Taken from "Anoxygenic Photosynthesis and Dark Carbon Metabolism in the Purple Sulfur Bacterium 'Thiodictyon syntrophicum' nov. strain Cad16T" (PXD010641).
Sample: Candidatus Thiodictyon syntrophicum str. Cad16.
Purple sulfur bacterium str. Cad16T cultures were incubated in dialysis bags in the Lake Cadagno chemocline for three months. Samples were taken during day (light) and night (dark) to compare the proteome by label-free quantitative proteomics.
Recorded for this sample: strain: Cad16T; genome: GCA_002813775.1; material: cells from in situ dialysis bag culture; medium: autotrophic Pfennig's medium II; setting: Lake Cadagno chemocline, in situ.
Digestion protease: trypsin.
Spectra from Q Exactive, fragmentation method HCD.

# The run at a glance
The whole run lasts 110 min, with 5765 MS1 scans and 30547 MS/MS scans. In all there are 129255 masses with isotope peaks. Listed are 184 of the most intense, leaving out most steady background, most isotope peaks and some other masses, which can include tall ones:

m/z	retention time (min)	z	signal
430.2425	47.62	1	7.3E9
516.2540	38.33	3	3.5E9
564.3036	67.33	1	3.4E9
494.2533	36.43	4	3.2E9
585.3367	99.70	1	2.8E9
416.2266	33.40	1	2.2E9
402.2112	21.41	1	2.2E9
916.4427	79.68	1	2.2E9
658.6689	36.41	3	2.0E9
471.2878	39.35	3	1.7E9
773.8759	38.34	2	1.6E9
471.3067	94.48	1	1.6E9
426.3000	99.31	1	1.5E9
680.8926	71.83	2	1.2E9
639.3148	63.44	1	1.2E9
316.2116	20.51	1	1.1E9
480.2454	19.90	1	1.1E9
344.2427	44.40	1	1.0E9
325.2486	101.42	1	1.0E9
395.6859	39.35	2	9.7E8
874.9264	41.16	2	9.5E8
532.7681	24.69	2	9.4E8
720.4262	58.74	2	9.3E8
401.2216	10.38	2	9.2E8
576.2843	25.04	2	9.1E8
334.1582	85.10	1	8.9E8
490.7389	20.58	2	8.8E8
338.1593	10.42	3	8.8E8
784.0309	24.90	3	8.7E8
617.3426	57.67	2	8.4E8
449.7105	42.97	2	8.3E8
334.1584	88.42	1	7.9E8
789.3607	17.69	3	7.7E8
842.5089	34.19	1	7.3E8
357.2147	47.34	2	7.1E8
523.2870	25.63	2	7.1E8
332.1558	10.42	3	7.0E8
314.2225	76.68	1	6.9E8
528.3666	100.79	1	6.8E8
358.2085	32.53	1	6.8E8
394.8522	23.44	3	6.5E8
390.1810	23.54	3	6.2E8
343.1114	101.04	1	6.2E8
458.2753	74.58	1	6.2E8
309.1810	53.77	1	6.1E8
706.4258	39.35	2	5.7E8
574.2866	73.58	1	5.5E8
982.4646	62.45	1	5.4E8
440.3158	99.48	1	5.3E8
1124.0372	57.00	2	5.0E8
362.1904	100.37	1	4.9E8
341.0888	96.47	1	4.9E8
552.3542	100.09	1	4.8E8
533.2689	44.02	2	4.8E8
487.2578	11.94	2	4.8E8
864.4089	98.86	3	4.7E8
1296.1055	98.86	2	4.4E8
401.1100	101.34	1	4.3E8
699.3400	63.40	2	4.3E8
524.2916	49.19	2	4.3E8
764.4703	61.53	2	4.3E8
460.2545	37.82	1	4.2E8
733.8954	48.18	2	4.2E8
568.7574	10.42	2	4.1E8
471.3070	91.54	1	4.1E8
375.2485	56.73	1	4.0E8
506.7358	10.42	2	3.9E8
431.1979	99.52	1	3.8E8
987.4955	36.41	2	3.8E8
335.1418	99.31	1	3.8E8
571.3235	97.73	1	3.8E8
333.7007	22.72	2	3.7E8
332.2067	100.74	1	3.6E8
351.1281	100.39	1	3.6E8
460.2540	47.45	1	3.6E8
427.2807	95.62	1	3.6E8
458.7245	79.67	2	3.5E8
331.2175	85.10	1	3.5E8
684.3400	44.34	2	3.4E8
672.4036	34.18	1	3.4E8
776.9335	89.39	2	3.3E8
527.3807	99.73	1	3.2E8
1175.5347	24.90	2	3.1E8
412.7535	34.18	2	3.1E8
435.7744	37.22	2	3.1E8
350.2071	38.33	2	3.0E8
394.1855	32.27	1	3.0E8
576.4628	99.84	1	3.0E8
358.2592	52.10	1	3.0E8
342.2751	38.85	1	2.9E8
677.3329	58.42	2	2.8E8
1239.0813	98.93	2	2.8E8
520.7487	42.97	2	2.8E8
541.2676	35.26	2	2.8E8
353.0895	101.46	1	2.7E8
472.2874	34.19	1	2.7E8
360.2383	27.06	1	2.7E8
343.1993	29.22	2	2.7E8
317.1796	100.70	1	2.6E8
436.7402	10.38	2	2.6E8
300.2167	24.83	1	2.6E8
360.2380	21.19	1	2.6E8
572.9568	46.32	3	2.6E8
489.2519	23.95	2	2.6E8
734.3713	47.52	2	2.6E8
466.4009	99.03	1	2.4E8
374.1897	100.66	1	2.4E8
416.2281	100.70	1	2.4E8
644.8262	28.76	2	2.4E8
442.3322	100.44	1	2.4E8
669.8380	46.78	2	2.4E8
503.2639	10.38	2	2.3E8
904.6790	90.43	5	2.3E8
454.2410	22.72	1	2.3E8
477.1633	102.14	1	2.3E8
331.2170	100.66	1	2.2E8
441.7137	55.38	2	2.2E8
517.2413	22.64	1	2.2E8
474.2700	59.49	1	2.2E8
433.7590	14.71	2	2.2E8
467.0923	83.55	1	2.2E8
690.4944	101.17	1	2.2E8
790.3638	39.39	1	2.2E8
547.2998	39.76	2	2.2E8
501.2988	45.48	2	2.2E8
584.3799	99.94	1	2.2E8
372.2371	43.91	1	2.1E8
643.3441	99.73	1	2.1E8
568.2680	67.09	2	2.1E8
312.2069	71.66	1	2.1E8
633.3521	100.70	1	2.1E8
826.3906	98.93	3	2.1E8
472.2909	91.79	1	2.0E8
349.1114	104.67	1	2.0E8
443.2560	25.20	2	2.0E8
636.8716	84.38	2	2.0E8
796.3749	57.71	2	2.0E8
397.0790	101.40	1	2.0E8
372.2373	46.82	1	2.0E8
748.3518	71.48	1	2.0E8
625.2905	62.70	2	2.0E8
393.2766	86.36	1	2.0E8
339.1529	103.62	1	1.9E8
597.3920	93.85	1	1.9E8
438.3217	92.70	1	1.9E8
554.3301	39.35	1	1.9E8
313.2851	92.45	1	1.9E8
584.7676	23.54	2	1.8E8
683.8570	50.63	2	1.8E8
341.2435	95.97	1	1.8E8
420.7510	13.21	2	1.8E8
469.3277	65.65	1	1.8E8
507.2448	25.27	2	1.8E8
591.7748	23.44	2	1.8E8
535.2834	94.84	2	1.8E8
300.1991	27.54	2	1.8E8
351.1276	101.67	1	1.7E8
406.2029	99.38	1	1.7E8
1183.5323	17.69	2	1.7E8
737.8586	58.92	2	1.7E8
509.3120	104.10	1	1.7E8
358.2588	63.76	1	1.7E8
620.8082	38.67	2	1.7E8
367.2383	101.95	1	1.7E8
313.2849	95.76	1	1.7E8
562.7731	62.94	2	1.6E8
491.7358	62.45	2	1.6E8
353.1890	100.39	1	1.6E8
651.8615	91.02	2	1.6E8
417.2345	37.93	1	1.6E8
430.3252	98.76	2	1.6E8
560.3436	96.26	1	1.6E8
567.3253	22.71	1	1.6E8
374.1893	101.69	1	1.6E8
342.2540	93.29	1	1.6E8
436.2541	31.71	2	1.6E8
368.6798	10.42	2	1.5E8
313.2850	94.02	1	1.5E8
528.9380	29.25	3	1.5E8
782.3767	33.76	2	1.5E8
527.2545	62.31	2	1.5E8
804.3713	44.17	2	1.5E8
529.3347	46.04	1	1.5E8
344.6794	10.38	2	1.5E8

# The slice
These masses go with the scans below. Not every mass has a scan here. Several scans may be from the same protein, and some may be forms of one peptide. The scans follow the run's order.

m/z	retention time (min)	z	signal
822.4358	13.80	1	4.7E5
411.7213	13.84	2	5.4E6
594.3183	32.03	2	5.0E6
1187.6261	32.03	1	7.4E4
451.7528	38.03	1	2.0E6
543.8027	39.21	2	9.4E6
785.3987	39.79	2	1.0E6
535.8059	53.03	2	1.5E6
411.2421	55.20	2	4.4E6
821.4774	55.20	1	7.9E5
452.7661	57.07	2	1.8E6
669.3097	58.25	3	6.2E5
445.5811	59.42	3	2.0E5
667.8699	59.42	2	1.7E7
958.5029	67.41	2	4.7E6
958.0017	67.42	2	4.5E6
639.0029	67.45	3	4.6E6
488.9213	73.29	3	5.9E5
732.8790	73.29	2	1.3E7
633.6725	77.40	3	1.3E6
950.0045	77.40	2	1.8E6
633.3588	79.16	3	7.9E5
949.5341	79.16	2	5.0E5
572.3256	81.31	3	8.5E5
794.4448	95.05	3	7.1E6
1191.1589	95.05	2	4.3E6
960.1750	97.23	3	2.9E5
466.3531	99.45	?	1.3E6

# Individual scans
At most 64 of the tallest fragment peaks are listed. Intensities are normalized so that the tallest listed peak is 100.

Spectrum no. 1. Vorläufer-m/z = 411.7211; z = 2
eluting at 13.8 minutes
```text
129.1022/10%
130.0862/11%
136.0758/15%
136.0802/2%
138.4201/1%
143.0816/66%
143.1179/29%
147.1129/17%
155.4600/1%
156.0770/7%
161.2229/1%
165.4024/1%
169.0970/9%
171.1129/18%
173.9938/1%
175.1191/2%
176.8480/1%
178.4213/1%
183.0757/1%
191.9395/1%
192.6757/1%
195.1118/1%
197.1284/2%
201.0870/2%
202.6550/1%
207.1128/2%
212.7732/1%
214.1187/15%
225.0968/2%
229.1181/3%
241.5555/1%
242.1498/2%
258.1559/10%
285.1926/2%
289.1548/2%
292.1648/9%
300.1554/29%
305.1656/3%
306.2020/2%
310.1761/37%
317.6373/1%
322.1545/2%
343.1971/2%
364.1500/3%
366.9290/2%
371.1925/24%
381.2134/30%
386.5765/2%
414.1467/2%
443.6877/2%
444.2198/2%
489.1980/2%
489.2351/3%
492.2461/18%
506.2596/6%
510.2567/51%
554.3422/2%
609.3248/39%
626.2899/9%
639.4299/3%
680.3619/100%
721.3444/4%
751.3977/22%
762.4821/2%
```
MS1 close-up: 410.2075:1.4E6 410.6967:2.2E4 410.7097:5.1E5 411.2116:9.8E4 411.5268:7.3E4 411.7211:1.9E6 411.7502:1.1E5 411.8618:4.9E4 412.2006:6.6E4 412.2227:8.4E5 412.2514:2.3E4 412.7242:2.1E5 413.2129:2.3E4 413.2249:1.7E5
Best candidate: AAAVEAYK
Chance of being right: 0.99
Fragment ions:
y(6)	680.3619
b(2)	143.0816
y(4)	510.2567
y(5)	609.3248
y(2)	310.1761
y(3)	381.2134
internal AV-CO	143.1179
internal AVE	300.1554
internal AAVE	371.1925
y(7)	751.3977
y(4)-H2O	492.2461
internal AV	171.1129
y(1)	147.1129
immonium Y	136.0758
b(3)	214.1187
y(1)-NH3	130.0862
y(1)-H2O	129.1022
y(2)-H2O	292.1648
y(5)++	305.1656
internal EAY	364.1500
internal VE	229.1181
internal EA	201.0870
internal AAV	242.1498
internal EA-H2O	183.0757

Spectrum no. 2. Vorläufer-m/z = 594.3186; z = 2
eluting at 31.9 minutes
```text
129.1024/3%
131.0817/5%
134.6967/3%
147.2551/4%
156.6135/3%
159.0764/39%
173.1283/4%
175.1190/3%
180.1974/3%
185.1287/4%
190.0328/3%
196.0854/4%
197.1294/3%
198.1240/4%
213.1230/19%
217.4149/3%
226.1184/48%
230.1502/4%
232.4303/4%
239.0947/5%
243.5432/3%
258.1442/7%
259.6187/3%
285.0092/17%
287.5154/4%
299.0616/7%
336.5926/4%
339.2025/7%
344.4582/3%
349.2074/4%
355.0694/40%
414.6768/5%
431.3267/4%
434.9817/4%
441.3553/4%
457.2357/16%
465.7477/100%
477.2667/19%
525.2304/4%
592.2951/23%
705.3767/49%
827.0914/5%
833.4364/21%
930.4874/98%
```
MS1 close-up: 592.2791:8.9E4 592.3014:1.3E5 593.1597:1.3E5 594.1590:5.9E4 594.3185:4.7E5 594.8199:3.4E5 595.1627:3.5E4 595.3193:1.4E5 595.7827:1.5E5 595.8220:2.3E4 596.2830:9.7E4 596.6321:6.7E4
Best candidate: SAVPQIDGATTK
Chance of being right: 0.99
Fragment ions:
y(9)++	465.7477
y(9)	930.4874
y(7)	705.3767
internal PQ	226.1184
b(2)	159.0764
y(6)	592.2951
y(8)	833.4364
y(5)	477.2667
y(9)-NH3++	457.2357
internal PQI	339.2025
b(3)	258.1442
a(2)	131.0817
y(3)	349.2074
a(3)	230.1502
internal PQ-CO	198.1240
internal VP	197.1294
y(1)-H2O	129.1024

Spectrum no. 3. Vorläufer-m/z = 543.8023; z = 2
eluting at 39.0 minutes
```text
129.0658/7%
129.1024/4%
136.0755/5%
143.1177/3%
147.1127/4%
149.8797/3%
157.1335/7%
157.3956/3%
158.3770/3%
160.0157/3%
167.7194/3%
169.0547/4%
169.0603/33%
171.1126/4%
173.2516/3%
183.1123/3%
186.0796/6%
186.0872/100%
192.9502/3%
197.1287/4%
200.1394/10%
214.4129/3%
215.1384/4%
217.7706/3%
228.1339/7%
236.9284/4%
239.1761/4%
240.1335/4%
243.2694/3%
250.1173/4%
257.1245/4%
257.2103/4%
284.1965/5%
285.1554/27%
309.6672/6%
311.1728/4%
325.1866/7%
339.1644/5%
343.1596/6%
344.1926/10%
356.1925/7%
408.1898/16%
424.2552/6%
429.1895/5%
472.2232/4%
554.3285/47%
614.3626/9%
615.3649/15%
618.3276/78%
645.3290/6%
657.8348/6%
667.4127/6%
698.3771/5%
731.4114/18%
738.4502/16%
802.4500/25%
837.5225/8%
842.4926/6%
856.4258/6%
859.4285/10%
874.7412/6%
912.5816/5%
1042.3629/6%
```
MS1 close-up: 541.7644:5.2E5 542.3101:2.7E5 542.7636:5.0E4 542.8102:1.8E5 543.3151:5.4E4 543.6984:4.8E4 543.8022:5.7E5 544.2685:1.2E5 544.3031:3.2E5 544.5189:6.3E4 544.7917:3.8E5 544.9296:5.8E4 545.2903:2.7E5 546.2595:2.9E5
Best candidate: GQVALPINM[Oxidation]K
Chance of being right: 0.99
Fragment ions:
b(2)	186.0872
y(5)	618.3276
y(5)-CH4SO	554.3285
b(2)-NH3	169.0603
b(3)	285.1554
y(7)	802.4500
y(6)	731.4114
y(3)	408.1898
y(7)-CH4SO	738.4502
internal QV-CO	200.1394
y(3)-CH4SO	344.1926
y(8)-CH4SO	837.5225
internal QV	228.1339
internal PIN	325.1866
b(4)	356.1925
y(6)-CH4SO	667.4127
y(5)++	309.6672
b(4)-NH3	339.1644
internal VAL	284.1965
internal PINM[Oxidation]	472.2232
y(1)	147.1127
internal VA	171.1126
y(1)-H2O	129.1024
internal VA-CO	143.1177

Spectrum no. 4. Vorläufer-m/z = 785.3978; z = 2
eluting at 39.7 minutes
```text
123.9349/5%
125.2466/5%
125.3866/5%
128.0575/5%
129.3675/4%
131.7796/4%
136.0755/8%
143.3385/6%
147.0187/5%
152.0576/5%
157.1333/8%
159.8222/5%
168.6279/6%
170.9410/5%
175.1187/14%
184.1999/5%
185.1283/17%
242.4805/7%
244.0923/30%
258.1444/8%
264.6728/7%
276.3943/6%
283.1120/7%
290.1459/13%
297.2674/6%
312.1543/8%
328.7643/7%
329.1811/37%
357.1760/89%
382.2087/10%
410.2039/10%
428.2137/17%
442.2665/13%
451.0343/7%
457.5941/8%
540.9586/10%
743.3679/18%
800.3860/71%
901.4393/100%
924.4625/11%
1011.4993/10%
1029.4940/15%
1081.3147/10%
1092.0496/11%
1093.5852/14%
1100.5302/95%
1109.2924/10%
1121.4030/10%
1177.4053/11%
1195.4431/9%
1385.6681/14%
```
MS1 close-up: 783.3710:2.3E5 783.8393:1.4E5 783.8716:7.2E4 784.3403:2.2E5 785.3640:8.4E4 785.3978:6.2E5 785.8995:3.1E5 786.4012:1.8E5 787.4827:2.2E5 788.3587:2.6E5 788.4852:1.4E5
Best candidate: IAGDIAQTGPQVEDR
Chance of being right: 0.99
Fragment ions:
y(8)	901.4393
y(10)	1100.5302
b(4)	357.1760
y(7)	800.3860
a(4)	329.1811
internal AGD	244.0923
y(6)	743.3679
b(2)	185.1283
internal DIAQ	428.2137
y(9)	1029.4940
y(13)	1385.6681
y(1)	175.1187
y(2)	290.1459
internal GPQV	382.2087
a(2)	157.1333

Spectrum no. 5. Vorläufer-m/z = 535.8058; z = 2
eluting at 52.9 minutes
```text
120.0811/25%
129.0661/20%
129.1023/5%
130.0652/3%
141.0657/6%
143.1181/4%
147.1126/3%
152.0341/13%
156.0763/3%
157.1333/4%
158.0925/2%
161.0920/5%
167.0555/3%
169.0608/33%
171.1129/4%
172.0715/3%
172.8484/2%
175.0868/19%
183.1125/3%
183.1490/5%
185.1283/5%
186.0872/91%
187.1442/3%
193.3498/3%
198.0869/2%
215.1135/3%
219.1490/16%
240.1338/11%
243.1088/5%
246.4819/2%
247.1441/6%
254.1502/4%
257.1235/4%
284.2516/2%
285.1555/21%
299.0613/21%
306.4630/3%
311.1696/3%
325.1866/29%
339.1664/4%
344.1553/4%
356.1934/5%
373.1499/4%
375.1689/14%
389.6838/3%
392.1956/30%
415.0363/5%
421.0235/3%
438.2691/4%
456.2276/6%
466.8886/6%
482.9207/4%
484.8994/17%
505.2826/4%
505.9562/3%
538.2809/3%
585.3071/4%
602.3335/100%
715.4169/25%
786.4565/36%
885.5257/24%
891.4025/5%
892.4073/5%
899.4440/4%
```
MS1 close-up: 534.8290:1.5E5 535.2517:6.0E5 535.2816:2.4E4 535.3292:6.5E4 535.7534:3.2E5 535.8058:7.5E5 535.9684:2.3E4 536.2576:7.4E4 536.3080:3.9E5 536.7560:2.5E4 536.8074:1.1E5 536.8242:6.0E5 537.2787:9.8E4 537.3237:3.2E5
Relative to scan 3, the neutral mass is about 15.99 Da lighter. Recurring here: that scan's b(2), b(3), b(4) and y(1). Shifted by that mass: that scan's y(3) to 392.1956, y(5) to 602.3335, y(6) to 715.4169, y(7) to 786.4565.
Best candidate: GQVALPINMK
Chance of being right: 0.99
Fragment ions:
y(5)	602.3335
b(2)	186.0872
y(7)	786.4565
b(2)-NH3	169.0608
y(3)	392.1956
internal PIN	325.1866
y(6)	715.4169
y(8)	885.5257
b(3)	285.1555
y(3)-NH3	375.1689
internal PINM	456.2276
b(4)	356.1934
internal AL	185.1283
y(1)-H2O	129.1023
internal VA	171.1129
internal VA-CO	143.1181
internal LPIN	438.2691
b(4)-NH3	339.1664
y(5)-NH3	585.3071
y(4)	505.2826
internal AL-CO	157.1333
y(1)	147.1126
a(2)	158.0925

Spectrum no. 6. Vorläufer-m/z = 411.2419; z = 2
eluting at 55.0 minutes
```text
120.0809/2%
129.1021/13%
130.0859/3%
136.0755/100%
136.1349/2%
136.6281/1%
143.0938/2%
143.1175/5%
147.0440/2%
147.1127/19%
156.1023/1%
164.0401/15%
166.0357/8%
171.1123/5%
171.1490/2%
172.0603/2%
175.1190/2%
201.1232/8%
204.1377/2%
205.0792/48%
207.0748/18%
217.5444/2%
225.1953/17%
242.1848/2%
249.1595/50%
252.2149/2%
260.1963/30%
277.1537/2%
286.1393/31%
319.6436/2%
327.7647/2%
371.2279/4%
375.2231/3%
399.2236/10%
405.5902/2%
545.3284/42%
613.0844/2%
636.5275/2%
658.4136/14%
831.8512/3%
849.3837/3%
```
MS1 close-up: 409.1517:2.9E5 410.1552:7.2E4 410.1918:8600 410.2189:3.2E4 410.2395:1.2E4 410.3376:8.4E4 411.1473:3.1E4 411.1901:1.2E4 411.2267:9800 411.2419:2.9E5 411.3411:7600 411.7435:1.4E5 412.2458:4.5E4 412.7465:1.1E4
Best candidate: YLGLDIK
Chance of being right: 0.85
Fragment ions:
immonium Y	136.0755
a(2)	249.1595
y(5)	545.3284
internal GLD	286.1393
y(2)	260.1963
y(1)	147.1127
y(6)	658.4136
y(1)-H2O	129.1021
internal LGLD	399.2236
internal LG	171.1123
internal LG-CO	143.1175
y(3)	375.2231
y(1)-NH3	130.0859
y(2)-H2O	242.1848
b(2)	277.1537

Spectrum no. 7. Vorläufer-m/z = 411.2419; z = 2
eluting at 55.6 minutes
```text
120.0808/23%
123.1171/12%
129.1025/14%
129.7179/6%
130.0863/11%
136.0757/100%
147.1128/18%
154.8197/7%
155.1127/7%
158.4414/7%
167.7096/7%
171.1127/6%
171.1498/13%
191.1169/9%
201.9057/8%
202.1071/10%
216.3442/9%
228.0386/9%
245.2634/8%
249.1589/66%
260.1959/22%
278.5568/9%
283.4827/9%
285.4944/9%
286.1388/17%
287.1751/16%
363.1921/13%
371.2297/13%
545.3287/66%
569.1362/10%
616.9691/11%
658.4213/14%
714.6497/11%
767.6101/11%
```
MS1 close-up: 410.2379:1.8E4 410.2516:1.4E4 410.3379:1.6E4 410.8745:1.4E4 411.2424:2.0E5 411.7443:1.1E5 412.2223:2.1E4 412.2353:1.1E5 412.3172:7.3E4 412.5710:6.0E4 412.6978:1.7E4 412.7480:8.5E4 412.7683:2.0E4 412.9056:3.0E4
The same precursor as scan 6. Recurring here: that scan's y(1), y(2), y(5) and y(6).
Best candidate: YLGLDIK
Chance of being right: 0.80
Fragment ions:
immonium Y	136.0757
y(5)	545.3287
a(2)	249.1589
y(2)	260.1959
y(1)	147.1128
internal GLD	286.1388
y(1)-H2O	129.1025
y(6)	658.4213
y(1)-NH3	130.0863
internal LG	171.1127

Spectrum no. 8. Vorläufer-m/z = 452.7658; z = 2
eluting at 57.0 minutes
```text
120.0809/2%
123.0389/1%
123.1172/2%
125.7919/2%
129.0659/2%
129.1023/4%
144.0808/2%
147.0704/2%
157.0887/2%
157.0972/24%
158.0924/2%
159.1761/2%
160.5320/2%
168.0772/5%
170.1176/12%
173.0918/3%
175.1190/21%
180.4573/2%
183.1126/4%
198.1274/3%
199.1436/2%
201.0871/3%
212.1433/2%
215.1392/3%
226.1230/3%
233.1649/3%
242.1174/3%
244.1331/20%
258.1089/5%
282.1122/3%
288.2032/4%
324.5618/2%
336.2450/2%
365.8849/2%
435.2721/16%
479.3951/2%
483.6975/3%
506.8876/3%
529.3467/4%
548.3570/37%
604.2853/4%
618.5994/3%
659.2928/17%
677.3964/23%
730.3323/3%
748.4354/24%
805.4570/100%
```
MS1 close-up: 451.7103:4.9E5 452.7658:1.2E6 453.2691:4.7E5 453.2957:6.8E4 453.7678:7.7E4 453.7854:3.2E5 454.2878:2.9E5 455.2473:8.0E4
Best candidate: VGAELFLR
Chance of being right: 0.99
Fragment ions:
y(7)	805.4570
y(4)	548.3570
y(6)	748.4354
b(2)	157.0972
y(5)	677.3964
y(1)	175.1190
y(3)	435.2721
internal GAE	258.1089
y(2)	288.2032
a(2)	129.1023
internal AE	201.0871
internal AE-CO	173.0918
internal GA	129.0659
immonium F	120.0809
y(1)-NH3	158.0924

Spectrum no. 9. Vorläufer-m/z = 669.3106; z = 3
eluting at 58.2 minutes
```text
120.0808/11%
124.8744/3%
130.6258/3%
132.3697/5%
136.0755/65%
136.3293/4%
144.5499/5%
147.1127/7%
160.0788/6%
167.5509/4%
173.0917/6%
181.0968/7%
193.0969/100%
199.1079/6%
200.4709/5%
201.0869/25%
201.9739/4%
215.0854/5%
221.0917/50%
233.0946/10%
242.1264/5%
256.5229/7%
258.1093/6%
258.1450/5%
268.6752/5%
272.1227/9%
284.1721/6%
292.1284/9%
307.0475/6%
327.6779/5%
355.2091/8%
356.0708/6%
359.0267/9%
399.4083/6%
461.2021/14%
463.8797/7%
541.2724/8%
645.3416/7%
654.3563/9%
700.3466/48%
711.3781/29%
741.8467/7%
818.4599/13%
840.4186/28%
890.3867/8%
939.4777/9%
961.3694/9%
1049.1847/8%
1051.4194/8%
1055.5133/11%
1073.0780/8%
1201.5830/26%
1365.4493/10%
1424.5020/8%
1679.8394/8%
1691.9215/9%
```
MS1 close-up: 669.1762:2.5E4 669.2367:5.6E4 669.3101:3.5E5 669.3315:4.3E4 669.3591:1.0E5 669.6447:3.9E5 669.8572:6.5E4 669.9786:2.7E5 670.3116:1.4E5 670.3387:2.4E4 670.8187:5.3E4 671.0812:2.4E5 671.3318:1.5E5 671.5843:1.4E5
Best candidate: GYAEADPTFDVEGIDAAHK
Chance of being right: 0.99
Fragment ions:
a(2)	193.0969
immonium Y	136.0755
b(2)	221.0917
y(13)++	700.3466
y(7)	711.3781
y(8)	840.4186
y(11)	1201.5830
internal AE	201.0869
internal DPTF	461.2021
immonium F	120.0808
internal AEA	272.1227
y(6)	654.3563
b(3)	292.1284
y(3)	355.2091
y(5)	541.2724
y(1)	147.1127
internal PT-H2O	181.0968
internal DAA	258.1093
y(2)	284.1721
internal AE-CO	173.0917
internal PT	199.1079
y(6)++	327.6779

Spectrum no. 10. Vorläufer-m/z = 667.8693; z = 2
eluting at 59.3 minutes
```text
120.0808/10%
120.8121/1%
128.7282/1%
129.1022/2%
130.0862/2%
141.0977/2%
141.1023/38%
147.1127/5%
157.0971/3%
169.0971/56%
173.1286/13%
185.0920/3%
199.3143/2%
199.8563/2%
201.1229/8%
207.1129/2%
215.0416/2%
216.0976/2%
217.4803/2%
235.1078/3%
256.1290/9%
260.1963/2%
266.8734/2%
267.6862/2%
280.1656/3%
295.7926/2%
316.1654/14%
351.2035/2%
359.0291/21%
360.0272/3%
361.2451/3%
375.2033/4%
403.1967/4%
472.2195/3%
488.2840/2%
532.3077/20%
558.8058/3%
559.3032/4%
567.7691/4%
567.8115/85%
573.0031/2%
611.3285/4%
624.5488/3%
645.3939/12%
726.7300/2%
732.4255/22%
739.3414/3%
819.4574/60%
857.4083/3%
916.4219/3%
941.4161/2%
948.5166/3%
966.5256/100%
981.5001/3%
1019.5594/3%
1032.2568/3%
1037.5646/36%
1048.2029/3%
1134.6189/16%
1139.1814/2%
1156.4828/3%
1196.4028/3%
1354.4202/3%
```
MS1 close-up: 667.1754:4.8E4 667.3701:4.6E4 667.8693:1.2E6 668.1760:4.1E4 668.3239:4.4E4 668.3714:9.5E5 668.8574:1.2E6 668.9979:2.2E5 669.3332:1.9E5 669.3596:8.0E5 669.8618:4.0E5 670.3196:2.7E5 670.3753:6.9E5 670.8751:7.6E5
Best candidate: LSPAFSSLGNTIK
Chance of being right: 0.99
Fragment ions:
y(9)	966.5256
y(11)++	567.8115
y(8)	819.4574
internal PA	169.0971
internal PA-CO	141.1023
y(10)	1037.5646
y(7)	732.4255
y(5)	532.3077
y(11)	1134.6189
internal PAF	316.1654
a(2)	173.1286
y(6)	645.3939
immonium F	120.0808
internal SPA	256.1290
b(2)	201.1229
y(1)	147.1127
y(12)++	611.3285
y(11)-NH3++	559.3032
internal SPAF	403.1967
b(3)-H2O	280.1656
y(9)-H2O	948.5166
y(10)-H2O	1019.5594
internal SP	185.0920
y(11)-H2O++	558.8058
y(3)	361.2451
internal SP-CO	157.0971
internal FS	235.1078
b(4)-H2O	351.2035
y(1)-NH3	130.0862
y(2)	260.1963
internal FS-CO	207.1129
internal NT	216.0976
y(1)-H2O	129.1022

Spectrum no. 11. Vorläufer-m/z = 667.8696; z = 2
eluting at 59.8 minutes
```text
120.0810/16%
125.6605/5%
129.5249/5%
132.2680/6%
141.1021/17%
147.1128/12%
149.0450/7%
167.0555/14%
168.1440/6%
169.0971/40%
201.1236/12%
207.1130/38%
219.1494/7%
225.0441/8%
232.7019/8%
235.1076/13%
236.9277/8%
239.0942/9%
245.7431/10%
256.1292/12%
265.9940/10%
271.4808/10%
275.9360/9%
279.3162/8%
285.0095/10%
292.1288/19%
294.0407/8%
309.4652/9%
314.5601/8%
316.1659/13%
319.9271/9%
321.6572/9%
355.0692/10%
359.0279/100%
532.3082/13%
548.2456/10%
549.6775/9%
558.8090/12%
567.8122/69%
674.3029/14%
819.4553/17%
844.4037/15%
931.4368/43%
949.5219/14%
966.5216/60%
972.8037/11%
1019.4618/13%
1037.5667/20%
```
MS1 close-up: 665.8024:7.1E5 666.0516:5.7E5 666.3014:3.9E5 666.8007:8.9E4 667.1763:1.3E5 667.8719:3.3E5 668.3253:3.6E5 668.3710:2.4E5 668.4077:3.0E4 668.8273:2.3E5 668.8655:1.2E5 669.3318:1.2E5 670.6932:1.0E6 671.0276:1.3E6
Same precursor as scan 10. Shared peaks include scan 10's b(2), y(1), y(5), y(8), y(9), y(10) and y(11)++.
Best candidate: LSPAFSSLGNTIK
Chance of being right: 0.99
Fragment ions:
y(11)++	567.8122
y(9)	966.5216
y(10)	1037.5667
y(8)	819.4553
immonium F	120.0810
y(5)	532.3082
internal PAF	316.1659
y(11)-H2O++	558.8090
b(2)	201.1236
internal SPA	256.1292
y(1)	147.1128

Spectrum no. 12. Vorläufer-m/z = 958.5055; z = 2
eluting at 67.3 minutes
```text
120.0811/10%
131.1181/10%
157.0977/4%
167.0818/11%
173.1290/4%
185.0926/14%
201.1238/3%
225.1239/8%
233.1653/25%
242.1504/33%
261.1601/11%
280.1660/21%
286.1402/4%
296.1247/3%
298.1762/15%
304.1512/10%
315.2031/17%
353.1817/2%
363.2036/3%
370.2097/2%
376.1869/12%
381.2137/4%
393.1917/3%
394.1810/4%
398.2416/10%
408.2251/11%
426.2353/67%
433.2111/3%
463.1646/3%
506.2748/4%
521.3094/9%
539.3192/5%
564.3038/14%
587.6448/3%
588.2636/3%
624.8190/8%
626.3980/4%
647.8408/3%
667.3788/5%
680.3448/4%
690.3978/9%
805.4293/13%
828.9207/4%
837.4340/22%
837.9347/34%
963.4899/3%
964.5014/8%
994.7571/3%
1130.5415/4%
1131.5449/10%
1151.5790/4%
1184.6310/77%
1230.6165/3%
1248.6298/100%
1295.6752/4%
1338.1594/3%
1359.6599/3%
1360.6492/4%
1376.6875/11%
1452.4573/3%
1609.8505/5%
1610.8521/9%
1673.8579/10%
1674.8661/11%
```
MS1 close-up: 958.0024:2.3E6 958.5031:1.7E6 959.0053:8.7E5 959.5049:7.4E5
Best candidate: LQPSLQPSTSADALLAM[Oxidation]R with an M+1 precursor
Chance of being right: 0.99
Fragment ions:
y(12)	1248.6298
y(12)-CH4SO	1184.6310
b(4)	426.2353
y(16)++ M+1	837.9347
b(2)	242.1504
y(16)++	837.4340
internal PSL-H2O	280.1660
internal PSL	298.1762
internal PS	185.0926
y(7)	805.4293
y(16) M+1	1674.8661
internal PS-H2O	167.0818
y(13)	1376.6875
b(4)-H2O	408.2251
y(16)	1673.8579
a(4)	398.2416
y(6)	690.3978
b(5)-H2O	521.3094
y(16)-CH4SO M+1	1610.8521
y(12)++	624.8190
y(9) M+1	964.5014
b(2)-NH3	225.1239
b(6)	667.3788
b(5)	539.3192
y(16)-CH4SO	1609.8505
y(11)	1151.5790
internal PS-CO	157.0977
internal SL-CO	173.1290
y(4)	506.2748
y(16)-NH3++	828.9207
y(6)-CH4SO	626.3980
internal PST	286.1402
y(9)	963.4899
y(13)-NH3	1359.6599
y(12)-H2O	1230.6165
y(3)	393.1917
internal SL	201.1238

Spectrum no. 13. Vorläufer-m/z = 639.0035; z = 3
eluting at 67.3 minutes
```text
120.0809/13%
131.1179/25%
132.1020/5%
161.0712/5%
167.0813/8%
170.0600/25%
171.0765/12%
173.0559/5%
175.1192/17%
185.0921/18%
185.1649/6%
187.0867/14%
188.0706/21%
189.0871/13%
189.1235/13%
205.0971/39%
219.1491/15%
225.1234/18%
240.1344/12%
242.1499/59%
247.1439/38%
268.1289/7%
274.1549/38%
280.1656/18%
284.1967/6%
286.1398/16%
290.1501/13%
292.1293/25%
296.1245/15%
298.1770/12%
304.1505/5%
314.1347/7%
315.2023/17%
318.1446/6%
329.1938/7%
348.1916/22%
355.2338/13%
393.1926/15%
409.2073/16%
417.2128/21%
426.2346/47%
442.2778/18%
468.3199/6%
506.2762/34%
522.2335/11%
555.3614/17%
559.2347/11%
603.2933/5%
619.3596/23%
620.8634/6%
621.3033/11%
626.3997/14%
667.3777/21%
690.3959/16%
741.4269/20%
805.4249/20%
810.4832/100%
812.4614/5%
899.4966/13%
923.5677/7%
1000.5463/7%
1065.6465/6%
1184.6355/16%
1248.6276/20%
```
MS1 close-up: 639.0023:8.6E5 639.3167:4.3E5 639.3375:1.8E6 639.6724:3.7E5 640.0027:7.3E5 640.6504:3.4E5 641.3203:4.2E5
Best candidate: LQPSLQPSTSADALLAM[Oxidation]R
Chance of being right: 0.99
Fragment ions:
b(2)	242.1499
b(4)	426.2346
y(4)	506.2762
y(5)	619.3596
b(6)	667.3777
y(7)	805.4249
y(12)	1248.6276
y(7)-CH4SO	741.4269
b(2)-NH3	225.1234
internal PSL-H2O	280.1656
y(4)-CH4SO	442.2778
y(1)	175.1192
y(5)-CH4SO	555.3614
y(12)-CH4SO	1184.6355
internal PST	286.1398
b(4)-NH3	409.2073
y(6)	690.3959
y(3)	393.1926
y(6)-CH4SO	626.3997
y(9)-CH4SO	899.4966
internal PSL	298.1770
internal PSTSAD	559.2347
y(3)-CH4SO	329.1938
y(10)-CH4SO	1000.5463
internal PST-H2O	268.1289
y(8)-CH4SO	812.4614

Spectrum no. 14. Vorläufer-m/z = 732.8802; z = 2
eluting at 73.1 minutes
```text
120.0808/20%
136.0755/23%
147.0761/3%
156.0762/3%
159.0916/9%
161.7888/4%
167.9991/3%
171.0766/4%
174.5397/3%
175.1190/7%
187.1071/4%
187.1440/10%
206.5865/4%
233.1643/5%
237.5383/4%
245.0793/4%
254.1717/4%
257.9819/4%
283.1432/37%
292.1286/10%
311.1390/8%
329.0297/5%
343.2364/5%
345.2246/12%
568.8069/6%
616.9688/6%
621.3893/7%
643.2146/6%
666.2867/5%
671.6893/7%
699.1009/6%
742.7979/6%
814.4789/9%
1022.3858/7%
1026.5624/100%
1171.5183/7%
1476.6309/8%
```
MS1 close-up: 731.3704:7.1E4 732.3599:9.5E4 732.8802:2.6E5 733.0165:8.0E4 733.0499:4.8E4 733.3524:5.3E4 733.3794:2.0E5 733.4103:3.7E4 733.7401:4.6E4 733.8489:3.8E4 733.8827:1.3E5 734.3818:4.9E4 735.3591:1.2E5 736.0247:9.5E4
Best candidate: FYQPDINIEGLR
Chance of being right: 0.90
Fragment ions:
y(9)	1026.5624
a(2)	283.1432
immonium Y	136.0755
immonium F	120.0808
y(3)	345.2246
internal YQ	292.1286
y(7)	814.4789
b(2)	311.1390
y(1)	175.1190
y(10)-H2O++	568.8069

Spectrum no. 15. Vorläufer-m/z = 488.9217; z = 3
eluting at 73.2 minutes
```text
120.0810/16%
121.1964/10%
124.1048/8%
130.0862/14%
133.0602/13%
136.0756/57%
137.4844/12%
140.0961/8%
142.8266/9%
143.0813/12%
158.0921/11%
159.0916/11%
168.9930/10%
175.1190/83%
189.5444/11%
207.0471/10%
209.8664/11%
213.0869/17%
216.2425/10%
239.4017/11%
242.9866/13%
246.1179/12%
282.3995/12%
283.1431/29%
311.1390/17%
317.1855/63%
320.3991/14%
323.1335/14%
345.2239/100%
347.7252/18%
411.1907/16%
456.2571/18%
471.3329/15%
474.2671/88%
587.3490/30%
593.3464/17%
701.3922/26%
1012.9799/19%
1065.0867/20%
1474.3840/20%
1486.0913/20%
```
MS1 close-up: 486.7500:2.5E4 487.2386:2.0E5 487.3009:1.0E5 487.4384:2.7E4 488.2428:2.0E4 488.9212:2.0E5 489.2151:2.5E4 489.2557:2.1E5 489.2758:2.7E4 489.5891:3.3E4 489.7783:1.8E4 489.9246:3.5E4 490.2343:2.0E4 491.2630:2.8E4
Same neutral mass as scan 14, at another charge and at about the same time. The peaks in common include scan 14's b(2), y(1) and y(3).
Best candidate: FYQPDINIEGLR
Chance of being right: 0.99
Fragment ions:
y(3)	345.2239
y(4)	474.2671
y(1)	175.1190
immonium Y	136.0756
y(5)	587.3490
a(2)	283.1431
y(6)	701.3922
y(4)-H2O	456.2571
internal PD	213.0869
b(2)	311.1390
immonium F	120.0810
y(1)-NH3	158.0921

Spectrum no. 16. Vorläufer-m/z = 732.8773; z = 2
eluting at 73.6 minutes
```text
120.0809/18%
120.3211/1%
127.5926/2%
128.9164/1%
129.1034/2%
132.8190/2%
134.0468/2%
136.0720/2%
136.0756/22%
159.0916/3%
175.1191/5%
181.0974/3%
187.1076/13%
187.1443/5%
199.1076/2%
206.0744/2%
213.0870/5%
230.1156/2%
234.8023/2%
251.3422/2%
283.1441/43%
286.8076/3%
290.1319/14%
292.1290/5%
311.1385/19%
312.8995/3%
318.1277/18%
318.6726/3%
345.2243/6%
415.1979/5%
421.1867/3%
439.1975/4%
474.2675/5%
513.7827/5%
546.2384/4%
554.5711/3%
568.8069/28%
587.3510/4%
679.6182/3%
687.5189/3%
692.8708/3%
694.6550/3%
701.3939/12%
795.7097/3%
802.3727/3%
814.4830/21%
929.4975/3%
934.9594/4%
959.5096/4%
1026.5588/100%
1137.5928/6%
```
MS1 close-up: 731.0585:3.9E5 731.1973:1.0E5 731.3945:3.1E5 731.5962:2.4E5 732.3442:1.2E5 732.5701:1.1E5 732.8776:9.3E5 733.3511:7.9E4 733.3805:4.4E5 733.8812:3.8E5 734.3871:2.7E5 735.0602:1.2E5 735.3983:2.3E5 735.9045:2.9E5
Same neutral mass as scan 15, in a different charge state and at about the same time. Shared peaks include scan 15's b(2), y(1), y(3), y(4), y(5) and y(6).
Best candidate: FYQPDINIEGLR
Chance of being right: 0.99
Fragment ions:
y(9)	1026.5588
a(2)	283.1441
y(10)-H2O++	568.8069
immonium Y	136.0756
y(7)	814.4830
b(2)	311.1385
immonium F	120.0809
y(6)	701.3939
y(3)	345.2243
y(10)-NH3	1137.5928
internal YQ	292.1290
y(4)	474.2675
internal PD	213.0870
y(1)	175.1191
y(9)++	513.7827
b(3)	439.1975
y(5)	587.3510
y(8)	929.4975
b(3)-H2O	421.1867

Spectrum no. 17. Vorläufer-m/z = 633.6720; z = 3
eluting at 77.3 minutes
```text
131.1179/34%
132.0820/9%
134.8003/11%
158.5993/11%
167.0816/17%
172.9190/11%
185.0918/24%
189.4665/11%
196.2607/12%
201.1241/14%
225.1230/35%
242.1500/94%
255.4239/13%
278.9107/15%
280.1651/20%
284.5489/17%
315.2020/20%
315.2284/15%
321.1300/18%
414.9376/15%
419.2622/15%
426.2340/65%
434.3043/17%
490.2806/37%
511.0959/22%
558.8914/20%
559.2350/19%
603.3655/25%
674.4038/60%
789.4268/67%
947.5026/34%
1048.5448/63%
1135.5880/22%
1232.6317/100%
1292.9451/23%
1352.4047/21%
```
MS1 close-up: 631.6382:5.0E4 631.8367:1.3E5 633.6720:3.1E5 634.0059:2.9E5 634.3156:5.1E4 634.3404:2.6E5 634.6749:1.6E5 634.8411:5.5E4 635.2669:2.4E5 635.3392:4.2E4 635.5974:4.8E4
Compared with scan 13, the neutral mass is about 15.99 Da lighter. Shared peaks include that scan's b(2) and b(4). Shifted by that mass: scan 13's y(4) to 490.2806, y(5) to 603.3655, y(6) to 674.4038, y(7) to 789.4268, y(12) to 1232.6317.
Best candidate: LQPSLQPSTSADALLAMR
Chance of being right: 0.99
Fragment ions:
y(12)	1232.6317
b(2)	242.1500
y(7)	789.4268
b(4)	426.2340
y(10)	1048.5448
y(6)	674.4038
y(4)	490.2806
b(2)-NH3	225.1230
y(9)	947.5026
y(5)	603.3655
internal PS	185.0918
y(11)	1135.5880
internal PSTSAD	559.2350
internal PS-H2O	167.0816
internal SL	201.1241

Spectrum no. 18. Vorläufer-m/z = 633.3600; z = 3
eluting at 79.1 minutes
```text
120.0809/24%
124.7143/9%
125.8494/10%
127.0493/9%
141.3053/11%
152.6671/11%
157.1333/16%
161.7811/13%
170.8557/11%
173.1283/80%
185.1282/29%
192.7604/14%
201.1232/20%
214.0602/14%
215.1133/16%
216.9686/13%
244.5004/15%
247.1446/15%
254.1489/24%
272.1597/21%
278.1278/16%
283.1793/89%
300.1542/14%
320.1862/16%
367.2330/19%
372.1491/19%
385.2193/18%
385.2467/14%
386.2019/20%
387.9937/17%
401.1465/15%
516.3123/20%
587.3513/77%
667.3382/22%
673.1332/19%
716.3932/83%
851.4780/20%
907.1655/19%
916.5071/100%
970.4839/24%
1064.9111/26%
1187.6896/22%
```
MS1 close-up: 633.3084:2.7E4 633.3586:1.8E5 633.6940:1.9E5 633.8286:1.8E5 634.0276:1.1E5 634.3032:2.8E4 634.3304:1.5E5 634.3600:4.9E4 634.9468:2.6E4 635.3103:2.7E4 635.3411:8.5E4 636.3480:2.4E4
Best candidate: IASILGEQGISIEAIQQK
Chance of being right: 0.90
Fragment ions:
y(8)	916.5071
y(6)	716.3932
internal SI-CO	173.1283
y(5)	587.3513
b(2)	185.1282
b(3)-H2O	254.1489
b(3)	272.1597
y(4)	516.3123
internal SI	201.1232
y(3)-NH3	386.2019
internal GEQG	372.1491
b(4)-H2O	367.2330
y(3)-H2O	385.2193
a(2)	157.1333
internal LGE	300.1542
b(4)	385.2467

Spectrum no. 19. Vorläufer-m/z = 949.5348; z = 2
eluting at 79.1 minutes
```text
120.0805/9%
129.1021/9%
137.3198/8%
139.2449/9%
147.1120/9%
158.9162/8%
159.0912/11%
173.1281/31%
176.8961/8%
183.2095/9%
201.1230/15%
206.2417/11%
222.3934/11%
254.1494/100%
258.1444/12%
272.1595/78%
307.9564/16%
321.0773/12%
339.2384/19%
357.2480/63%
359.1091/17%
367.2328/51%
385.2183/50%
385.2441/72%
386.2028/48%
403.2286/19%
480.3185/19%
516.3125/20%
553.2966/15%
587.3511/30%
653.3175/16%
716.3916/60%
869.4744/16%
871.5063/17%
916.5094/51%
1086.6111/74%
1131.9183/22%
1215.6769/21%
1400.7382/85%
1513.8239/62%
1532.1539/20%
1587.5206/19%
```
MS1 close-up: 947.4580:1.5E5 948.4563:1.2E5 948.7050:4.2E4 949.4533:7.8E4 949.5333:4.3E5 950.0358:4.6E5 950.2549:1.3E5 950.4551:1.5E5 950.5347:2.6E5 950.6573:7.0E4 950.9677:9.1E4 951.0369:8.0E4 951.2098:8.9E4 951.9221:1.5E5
Same neutral mass as scan 18, in a different charge state and at about the same time. Recurring here: that scan's b(3), b(4), y(4), y(5), y(6) and y(8).
Best candidate: IASILGEQGISIEAIQQK
Chance of being right: 0.99
Fragment ions:
b(3)-H2O	254.1494
y(13)	1400.7382
b(3)	272.1595
y(10)	1086.6111
b(4)	385.2441
a(4)	357.2480
y(14)	1513.8239
y(6)	716.3916
y(8)	916.5094
b(4)-H2O	367.2328
y(3)-H2O	385.2183
y(3)-NH3	386.2028
internal SI-CO	173.1281
y(5)	587.3511
y(4)	516.3125
y(3)	403.2286
b(5)-H2O	480.3185
b(9)	869.4744
internal SI	201.1230
y(2)-NH3	258.1444
y(1)-H2O	129.1021
y(1)	147.1120

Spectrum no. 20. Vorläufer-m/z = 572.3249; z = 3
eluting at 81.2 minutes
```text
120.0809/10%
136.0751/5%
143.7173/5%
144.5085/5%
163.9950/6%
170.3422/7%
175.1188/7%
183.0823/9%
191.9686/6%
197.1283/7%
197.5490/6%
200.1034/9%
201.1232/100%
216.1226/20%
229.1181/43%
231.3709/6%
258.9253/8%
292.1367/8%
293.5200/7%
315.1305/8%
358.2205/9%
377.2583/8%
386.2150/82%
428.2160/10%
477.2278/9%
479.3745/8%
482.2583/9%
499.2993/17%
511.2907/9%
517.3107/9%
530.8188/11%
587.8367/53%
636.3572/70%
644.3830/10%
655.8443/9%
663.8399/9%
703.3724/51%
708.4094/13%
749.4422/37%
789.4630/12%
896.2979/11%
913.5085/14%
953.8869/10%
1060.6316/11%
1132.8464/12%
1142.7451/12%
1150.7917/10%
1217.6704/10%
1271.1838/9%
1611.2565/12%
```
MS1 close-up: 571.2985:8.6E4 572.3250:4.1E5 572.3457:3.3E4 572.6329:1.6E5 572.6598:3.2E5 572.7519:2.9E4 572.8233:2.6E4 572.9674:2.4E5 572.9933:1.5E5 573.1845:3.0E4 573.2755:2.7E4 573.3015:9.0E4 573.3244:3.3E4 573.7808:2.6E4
Best candidate: DLAGALGGPTLIHLPGGR
Chance of being right: 0.99
Fragment ions:
a(2)	201.1232
y(4)	386.2150
y(6)	636.3572
y(12)++	587.8367
b(2)	229.1181
y(7)	749.4422
y(5)	499.2993
y(15)++	708.4094
y(10)++	530.8188
y(10)	1060.6316
b(5)	428.2160
y(13)++	644.3830
internal AGA	200.1034
y(1)	175.1188

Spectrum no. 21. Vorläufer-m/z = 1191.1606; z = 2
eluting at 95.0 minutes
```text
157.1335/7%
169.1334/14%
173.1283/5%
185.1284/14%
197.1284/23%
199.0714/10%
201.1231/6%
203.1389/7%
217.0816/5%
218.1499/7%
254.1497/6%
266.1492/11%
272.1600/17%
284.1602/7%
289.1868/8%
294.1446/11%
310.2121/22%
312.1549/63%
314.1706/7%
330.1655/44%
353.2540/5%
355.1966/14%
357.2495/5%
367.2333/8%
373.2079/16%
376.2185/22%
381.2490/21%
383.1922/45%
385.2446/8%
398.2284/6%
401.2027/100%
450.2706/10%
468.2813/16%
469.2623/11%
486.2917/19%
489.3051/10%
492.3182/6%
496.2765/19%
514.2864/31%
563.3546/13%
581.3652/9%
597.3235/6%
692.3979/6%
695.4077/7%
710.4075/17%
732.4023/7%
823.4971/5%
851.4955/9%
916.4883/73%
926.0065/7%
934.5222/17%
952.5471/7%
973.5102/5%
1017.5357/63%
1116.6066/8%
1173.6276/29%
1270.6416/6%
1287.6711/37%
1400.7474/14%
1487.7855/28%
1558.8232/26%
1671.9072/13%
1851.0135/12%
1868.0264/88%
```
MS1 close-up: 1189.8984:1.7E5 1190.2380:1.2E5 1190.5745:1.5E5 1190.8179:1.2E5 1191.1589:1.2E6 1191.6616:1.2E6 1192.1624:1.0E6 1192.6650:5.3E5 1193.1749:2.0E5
Best candidate: ESLAIPVIASLNGVTPSGWISAAK
Chance of being right: 0.99
Fragment ions:
b(4)	401.2027
y(19)	1868.0264
y(9)	916.4883
y(10)	1017.5357
b(3)-H2O	312.1549
b(4)-H2O	383.1922
b(3)	330.1655
y(13)	1287.6711
b(5)	514.2864
y(12)	1173.6276
y(15)	1487.7855
y(16)	1558.8232
internal PV	197.1284
y(4)	376.2185
internal IPV	310.2121
internal AIPV	381.2490
a(5)	486.2917
b(5)-H2O	496.2765
y(3)-NH3	272.1600
y(19)++	934.5222
b(7)	710.4075
a(4)	373.2079
internal PVIAS	468.2813
internal GVTP	355.1966
internal PV-CO	169.1334
internal LA	185.1284
y(14)	1400.7474
y(17)	1671.9072
y(19)-NH3	1851.0135
y(5)	489.3051
b(2)-H2O	199.0714
internal PVIASL	581.3652
internal SLAI	385.2446
y(11)	1116.6066
y(3)	289.1868
y(19)-NH3++	926.0065
internal LA-CO	157.1335
y(2)	218.1499
y(7)	732.4023
b(7)-H2O	692.3979
y(2)-NH3	201.1231
y(13)-NH3	1270.6416
b(2)	217.0816
b(8)	823.4971

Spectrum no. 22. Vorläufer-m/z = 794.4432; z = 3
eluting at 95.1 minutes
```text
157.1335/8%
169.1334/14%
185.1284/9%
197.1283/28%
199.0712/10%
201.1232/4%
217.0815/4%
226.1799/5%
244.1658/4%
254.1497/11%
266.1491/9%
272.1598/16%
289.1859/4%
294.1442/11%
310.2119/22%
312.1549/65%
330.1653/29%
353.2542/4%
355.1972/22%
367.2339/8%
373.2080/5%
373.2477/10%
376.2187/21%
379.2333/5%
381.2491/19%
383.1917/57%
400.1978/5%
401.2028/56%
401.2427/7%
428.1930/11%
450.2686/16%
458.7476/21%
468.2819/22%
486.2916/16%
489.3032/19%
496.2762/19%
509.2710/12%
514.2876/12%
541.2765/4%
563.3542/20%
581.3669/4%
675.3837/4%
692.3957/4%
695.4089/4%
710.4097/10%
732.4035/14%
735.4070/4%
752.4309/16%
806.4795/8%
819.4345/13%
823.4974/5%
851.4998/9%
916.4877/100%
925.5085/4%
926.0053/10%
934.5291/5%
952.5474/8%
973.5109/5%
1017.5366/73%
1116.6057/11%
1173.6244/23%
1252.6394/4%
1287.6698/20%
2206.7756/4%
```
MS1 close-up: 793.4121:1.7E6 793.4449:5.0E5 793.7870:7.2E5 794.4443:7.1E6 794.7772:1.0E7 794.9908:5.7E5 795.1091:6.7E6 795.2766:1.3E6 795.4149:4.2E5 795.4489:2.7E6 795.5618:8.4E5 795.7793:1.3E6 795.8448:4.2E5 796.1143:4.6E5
Same neutral mass as scan 21, in a different charge state and at about the same time. Shared peaks include that scan's y(4), y(5), y(7), y(9), y(10), y(11), y(12) and y(13).
Best candidate: ESLAIPVIASLNGVTPSGWISAAK
Chance of being right: 0.99
Fragment ions:
y(9)	916.4877
y(10)	1017.5366
b(3)-H2O	312.1549
b(4)-H2O	383.1917
b(4)	401.2028
b(3)	330.1653
internal PV	197.1283
y(12)	1173.6244
internal IPV	310.2119
internal GVTP	355.1972
internal PVIAS	468.2819
y(9)++	458.7476
y(4)	376.2187
y(13)	1287.6698
b(5)-H2O	496.2762
y(5)	489.3032
internal AIPV	381.2491
a(5)	486.2916
y(3)-NH3	272.1598
y(7)	732.4035
internal PV-CO	169.1334
y(8)	819.4345
y(10)++	509.2710
b(5)	514.2876
y(11)	1116.6057
internal PSGW	428.1930
b(2)-H2O	199.0712
b(7)	710.4097
y(19)-NH3++	926.0053
internal LA	185.1284
internal LA-CO	157.1335
a(4)	373.2080
b(8)	823.4974
y(6)	675.3837
b(7)-H2O	692.3957
y(19)-H2O++	925.5085
b(2)	217.0815
y(2)-NH3	201.1232
internal PSGWI	541.2765
internal PVIASL	581.3669
y(3)	289.1859

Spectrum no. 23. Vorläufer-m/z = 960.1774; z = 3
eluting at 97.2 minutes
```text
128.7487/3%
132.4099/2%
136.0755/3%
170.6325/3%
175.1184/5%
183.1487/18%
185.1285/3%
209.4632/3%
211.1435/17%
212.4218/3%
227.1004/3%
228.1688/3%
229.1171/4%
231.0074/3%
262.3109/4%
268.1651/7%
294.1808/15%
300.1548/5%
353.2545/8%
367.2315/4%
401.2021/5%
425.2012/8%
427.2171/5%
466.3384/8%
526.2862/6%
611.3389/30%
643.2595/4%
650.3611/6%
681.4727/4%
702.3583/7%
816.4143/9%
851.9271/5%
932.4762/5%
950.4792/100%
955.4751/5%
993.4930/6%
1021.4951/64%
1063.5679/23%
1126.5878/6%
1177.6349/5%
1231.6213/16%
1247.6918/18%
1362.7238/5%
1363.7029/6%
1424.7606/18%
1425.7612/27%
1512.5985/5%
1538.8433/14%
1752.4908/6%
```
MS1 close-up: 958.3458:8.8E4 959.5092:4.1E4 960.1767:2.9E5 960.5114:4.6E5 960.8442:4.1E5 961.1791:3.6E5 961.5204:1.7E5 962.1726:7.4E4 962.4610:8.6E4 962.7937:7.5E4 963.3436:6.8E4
Best candidate: TYSDLRDGIPLTALDALLPLSEVYDK
Chance of being right: 0.90
Fragment ions:
y(8)	950.4792
b(9)	1021.4951
internal PLTALD	611.3389
y(9)	1063.5679
y(11)	1247.6918
internal IP-CO	183.1487
internal IP	211.1435
b(11)	1231.6213
b(15)++	816.4143
y(3)	425.2012
internal GIP	268.1651
b(13)++	702.3583
a(9)	993.4930
internal PLSEV	526.2862
y(12)	1362.7238
y(7)++	427.2171
internal ALD	300.1548
internal TALD	401.2021
y(8)-H2O	932.4762
b(16)++	851.9271
internal DL	229.1171
immonium Y	136.0755
internal AL	185.1285

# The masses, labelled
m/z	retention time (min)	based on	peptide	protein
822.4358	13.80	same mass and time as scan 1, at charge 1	AAAVEAYK	rpsT
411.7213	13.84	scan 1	AAAVEAYK	rpsT
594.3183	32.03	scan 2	SAVPQIDGATTK	rpsT
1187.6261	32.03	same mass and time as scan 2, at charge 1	SAVPQIDGATTK	rpsT
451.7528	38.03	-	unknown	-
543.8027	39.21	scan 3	GQVALPINM[Oxidation]K	Dihydroorotate dehydrogenase (A0A2K8U3V3)
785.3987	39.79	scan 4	IAGDIAQTGPQVEDR	Dihydroorotate dehydrogenase (A0A2K8U3V3)
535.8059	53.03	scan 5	GQVALPINMK	Dihydroorotate dehydrogenase (A0A2K8U3V3)
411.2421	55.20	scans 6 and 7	YLGLDIK	Dihydroorotate dehydrogenase (A0A2K8U3V3)
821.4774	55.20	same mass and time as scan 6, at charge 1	YLGLDIK	Dihydroorotate dehydrogenase (A0A2K8U3V3)
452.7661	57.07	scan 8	VGAELFLR	Putative restriction endonuclease domain-containing protein (A0A2K8U6M2)
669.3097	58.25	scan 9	GYAEADPTFDVEGIDAAHK	Homoserine dehydrogenase (A0A2K8UCU5)
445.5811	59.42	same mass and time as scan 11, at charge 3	LSPAFSSLGNTIK	Dihydroorotate dehydrogenase (A0A2K8U3V3)
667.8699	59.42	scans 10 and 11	LSPAFSSLGNTIK	Dihydroorotate dehydrogenase (A0A2K8U3V3)
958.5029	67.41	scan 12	LQPSLQPSTSADALLAM[Oxidation]R with an M+1 precursor	Dihydroorotate dehydrogenase (A0A2K8U3V3)
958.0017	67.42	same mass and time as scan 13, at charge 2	LQPSLQPSTSADALLAM[Oxidation]R	Dihydroorotate dehydrogenase (A0A2K8U3V3)
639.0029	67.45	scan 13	LQPSLQPSTSADALLAM[Oxidation]R	Dihydroorotate dehydrogenase (A0A2K8U3V3)
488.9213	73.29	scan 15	FYQPDINIEGLR	Dihydroorotate dehydrogenase (A0A2K8U3V3)
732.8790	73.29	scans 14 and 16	FYQPDINIEGLR	Dihydroorotate dehydrogenase (A0A2K8U3V3)
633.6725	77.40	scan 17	LQPSLQPSTSADALLAMR	Dihydroorotate dehydrogenase (A0A2K8U3V3)
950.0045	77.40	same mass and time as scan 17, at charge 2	LQPSLQPSTSADALLAMR	Dihydroorotate dehydrogenase (A0A2K8U3V3)
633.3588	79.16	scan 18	IASILGEQGISIEAIQQK	Homoserine dehydrogenase (A0A2K8UCU5)
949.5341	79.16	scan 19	IASILGEQGISIEAIQQK	Homoserine dehydrogenase (A0A2K8UCU5)
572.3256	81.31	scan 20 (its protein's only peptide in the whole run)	DLAGALGGPTLIHLPGGR	Peptidase M14 (A0A2K8UBR1) (rests on one peptide)
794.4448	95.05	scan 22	ESLAIPVIASLNGVTPSGWISAAK	Dihydroorotate dehydrogenase (A0A2K8U3V3)
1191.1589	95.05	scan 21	ESLAIPVIASLNGVTPSGWISAAK	Dihydroorotate dehydrogenase (A0A2K8U3V3)
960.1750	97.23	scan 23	TYSDLRDGIPLTALDALLPLSEVYDK	Putative restriction endonuclease domain-containing protein (A0A2K8U6M2)
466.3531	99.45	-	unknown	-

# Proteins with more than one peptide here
- Scans 1 and 2: 2 peptides of Small ribosomal subunit protein bS20 (rpsT, A0A2K8UC40, Candidatus Thiodictyon). These scans cover residues 45-64 of its 87 residues.
- Scans 3, 4, 5, 6, 10, 11, 12, 13, 14, 15, 16, 17, 21 and 22: 7 peptides of Dihydroorotate dehydrogenase (THSYN_04345, A0A2K8U3V3, Candidatus Thiodictyon). These scans cover residues 7-13, 99-122, 139-153, 163-185 and 201-230 of its 338 residues. Scan 7 may belong here too.
- Scans 8 and 23: 2 peptides of Putative restriction endonuclease domain-containing protein (THSYN_08910, A0A2K8U6M2, Candidatus Thiodictyon). These scans cover residues 145-152 and 162-187 of its 194 residues.
- Scans 9, 18 and 19: 2 peptides of Homoserine dehydrogenase (THSYN_19380, A0A2K8UCU5, Candidatus Thiodictyon). These scans cover residues 188-206 and 371-388 of its 438 residues.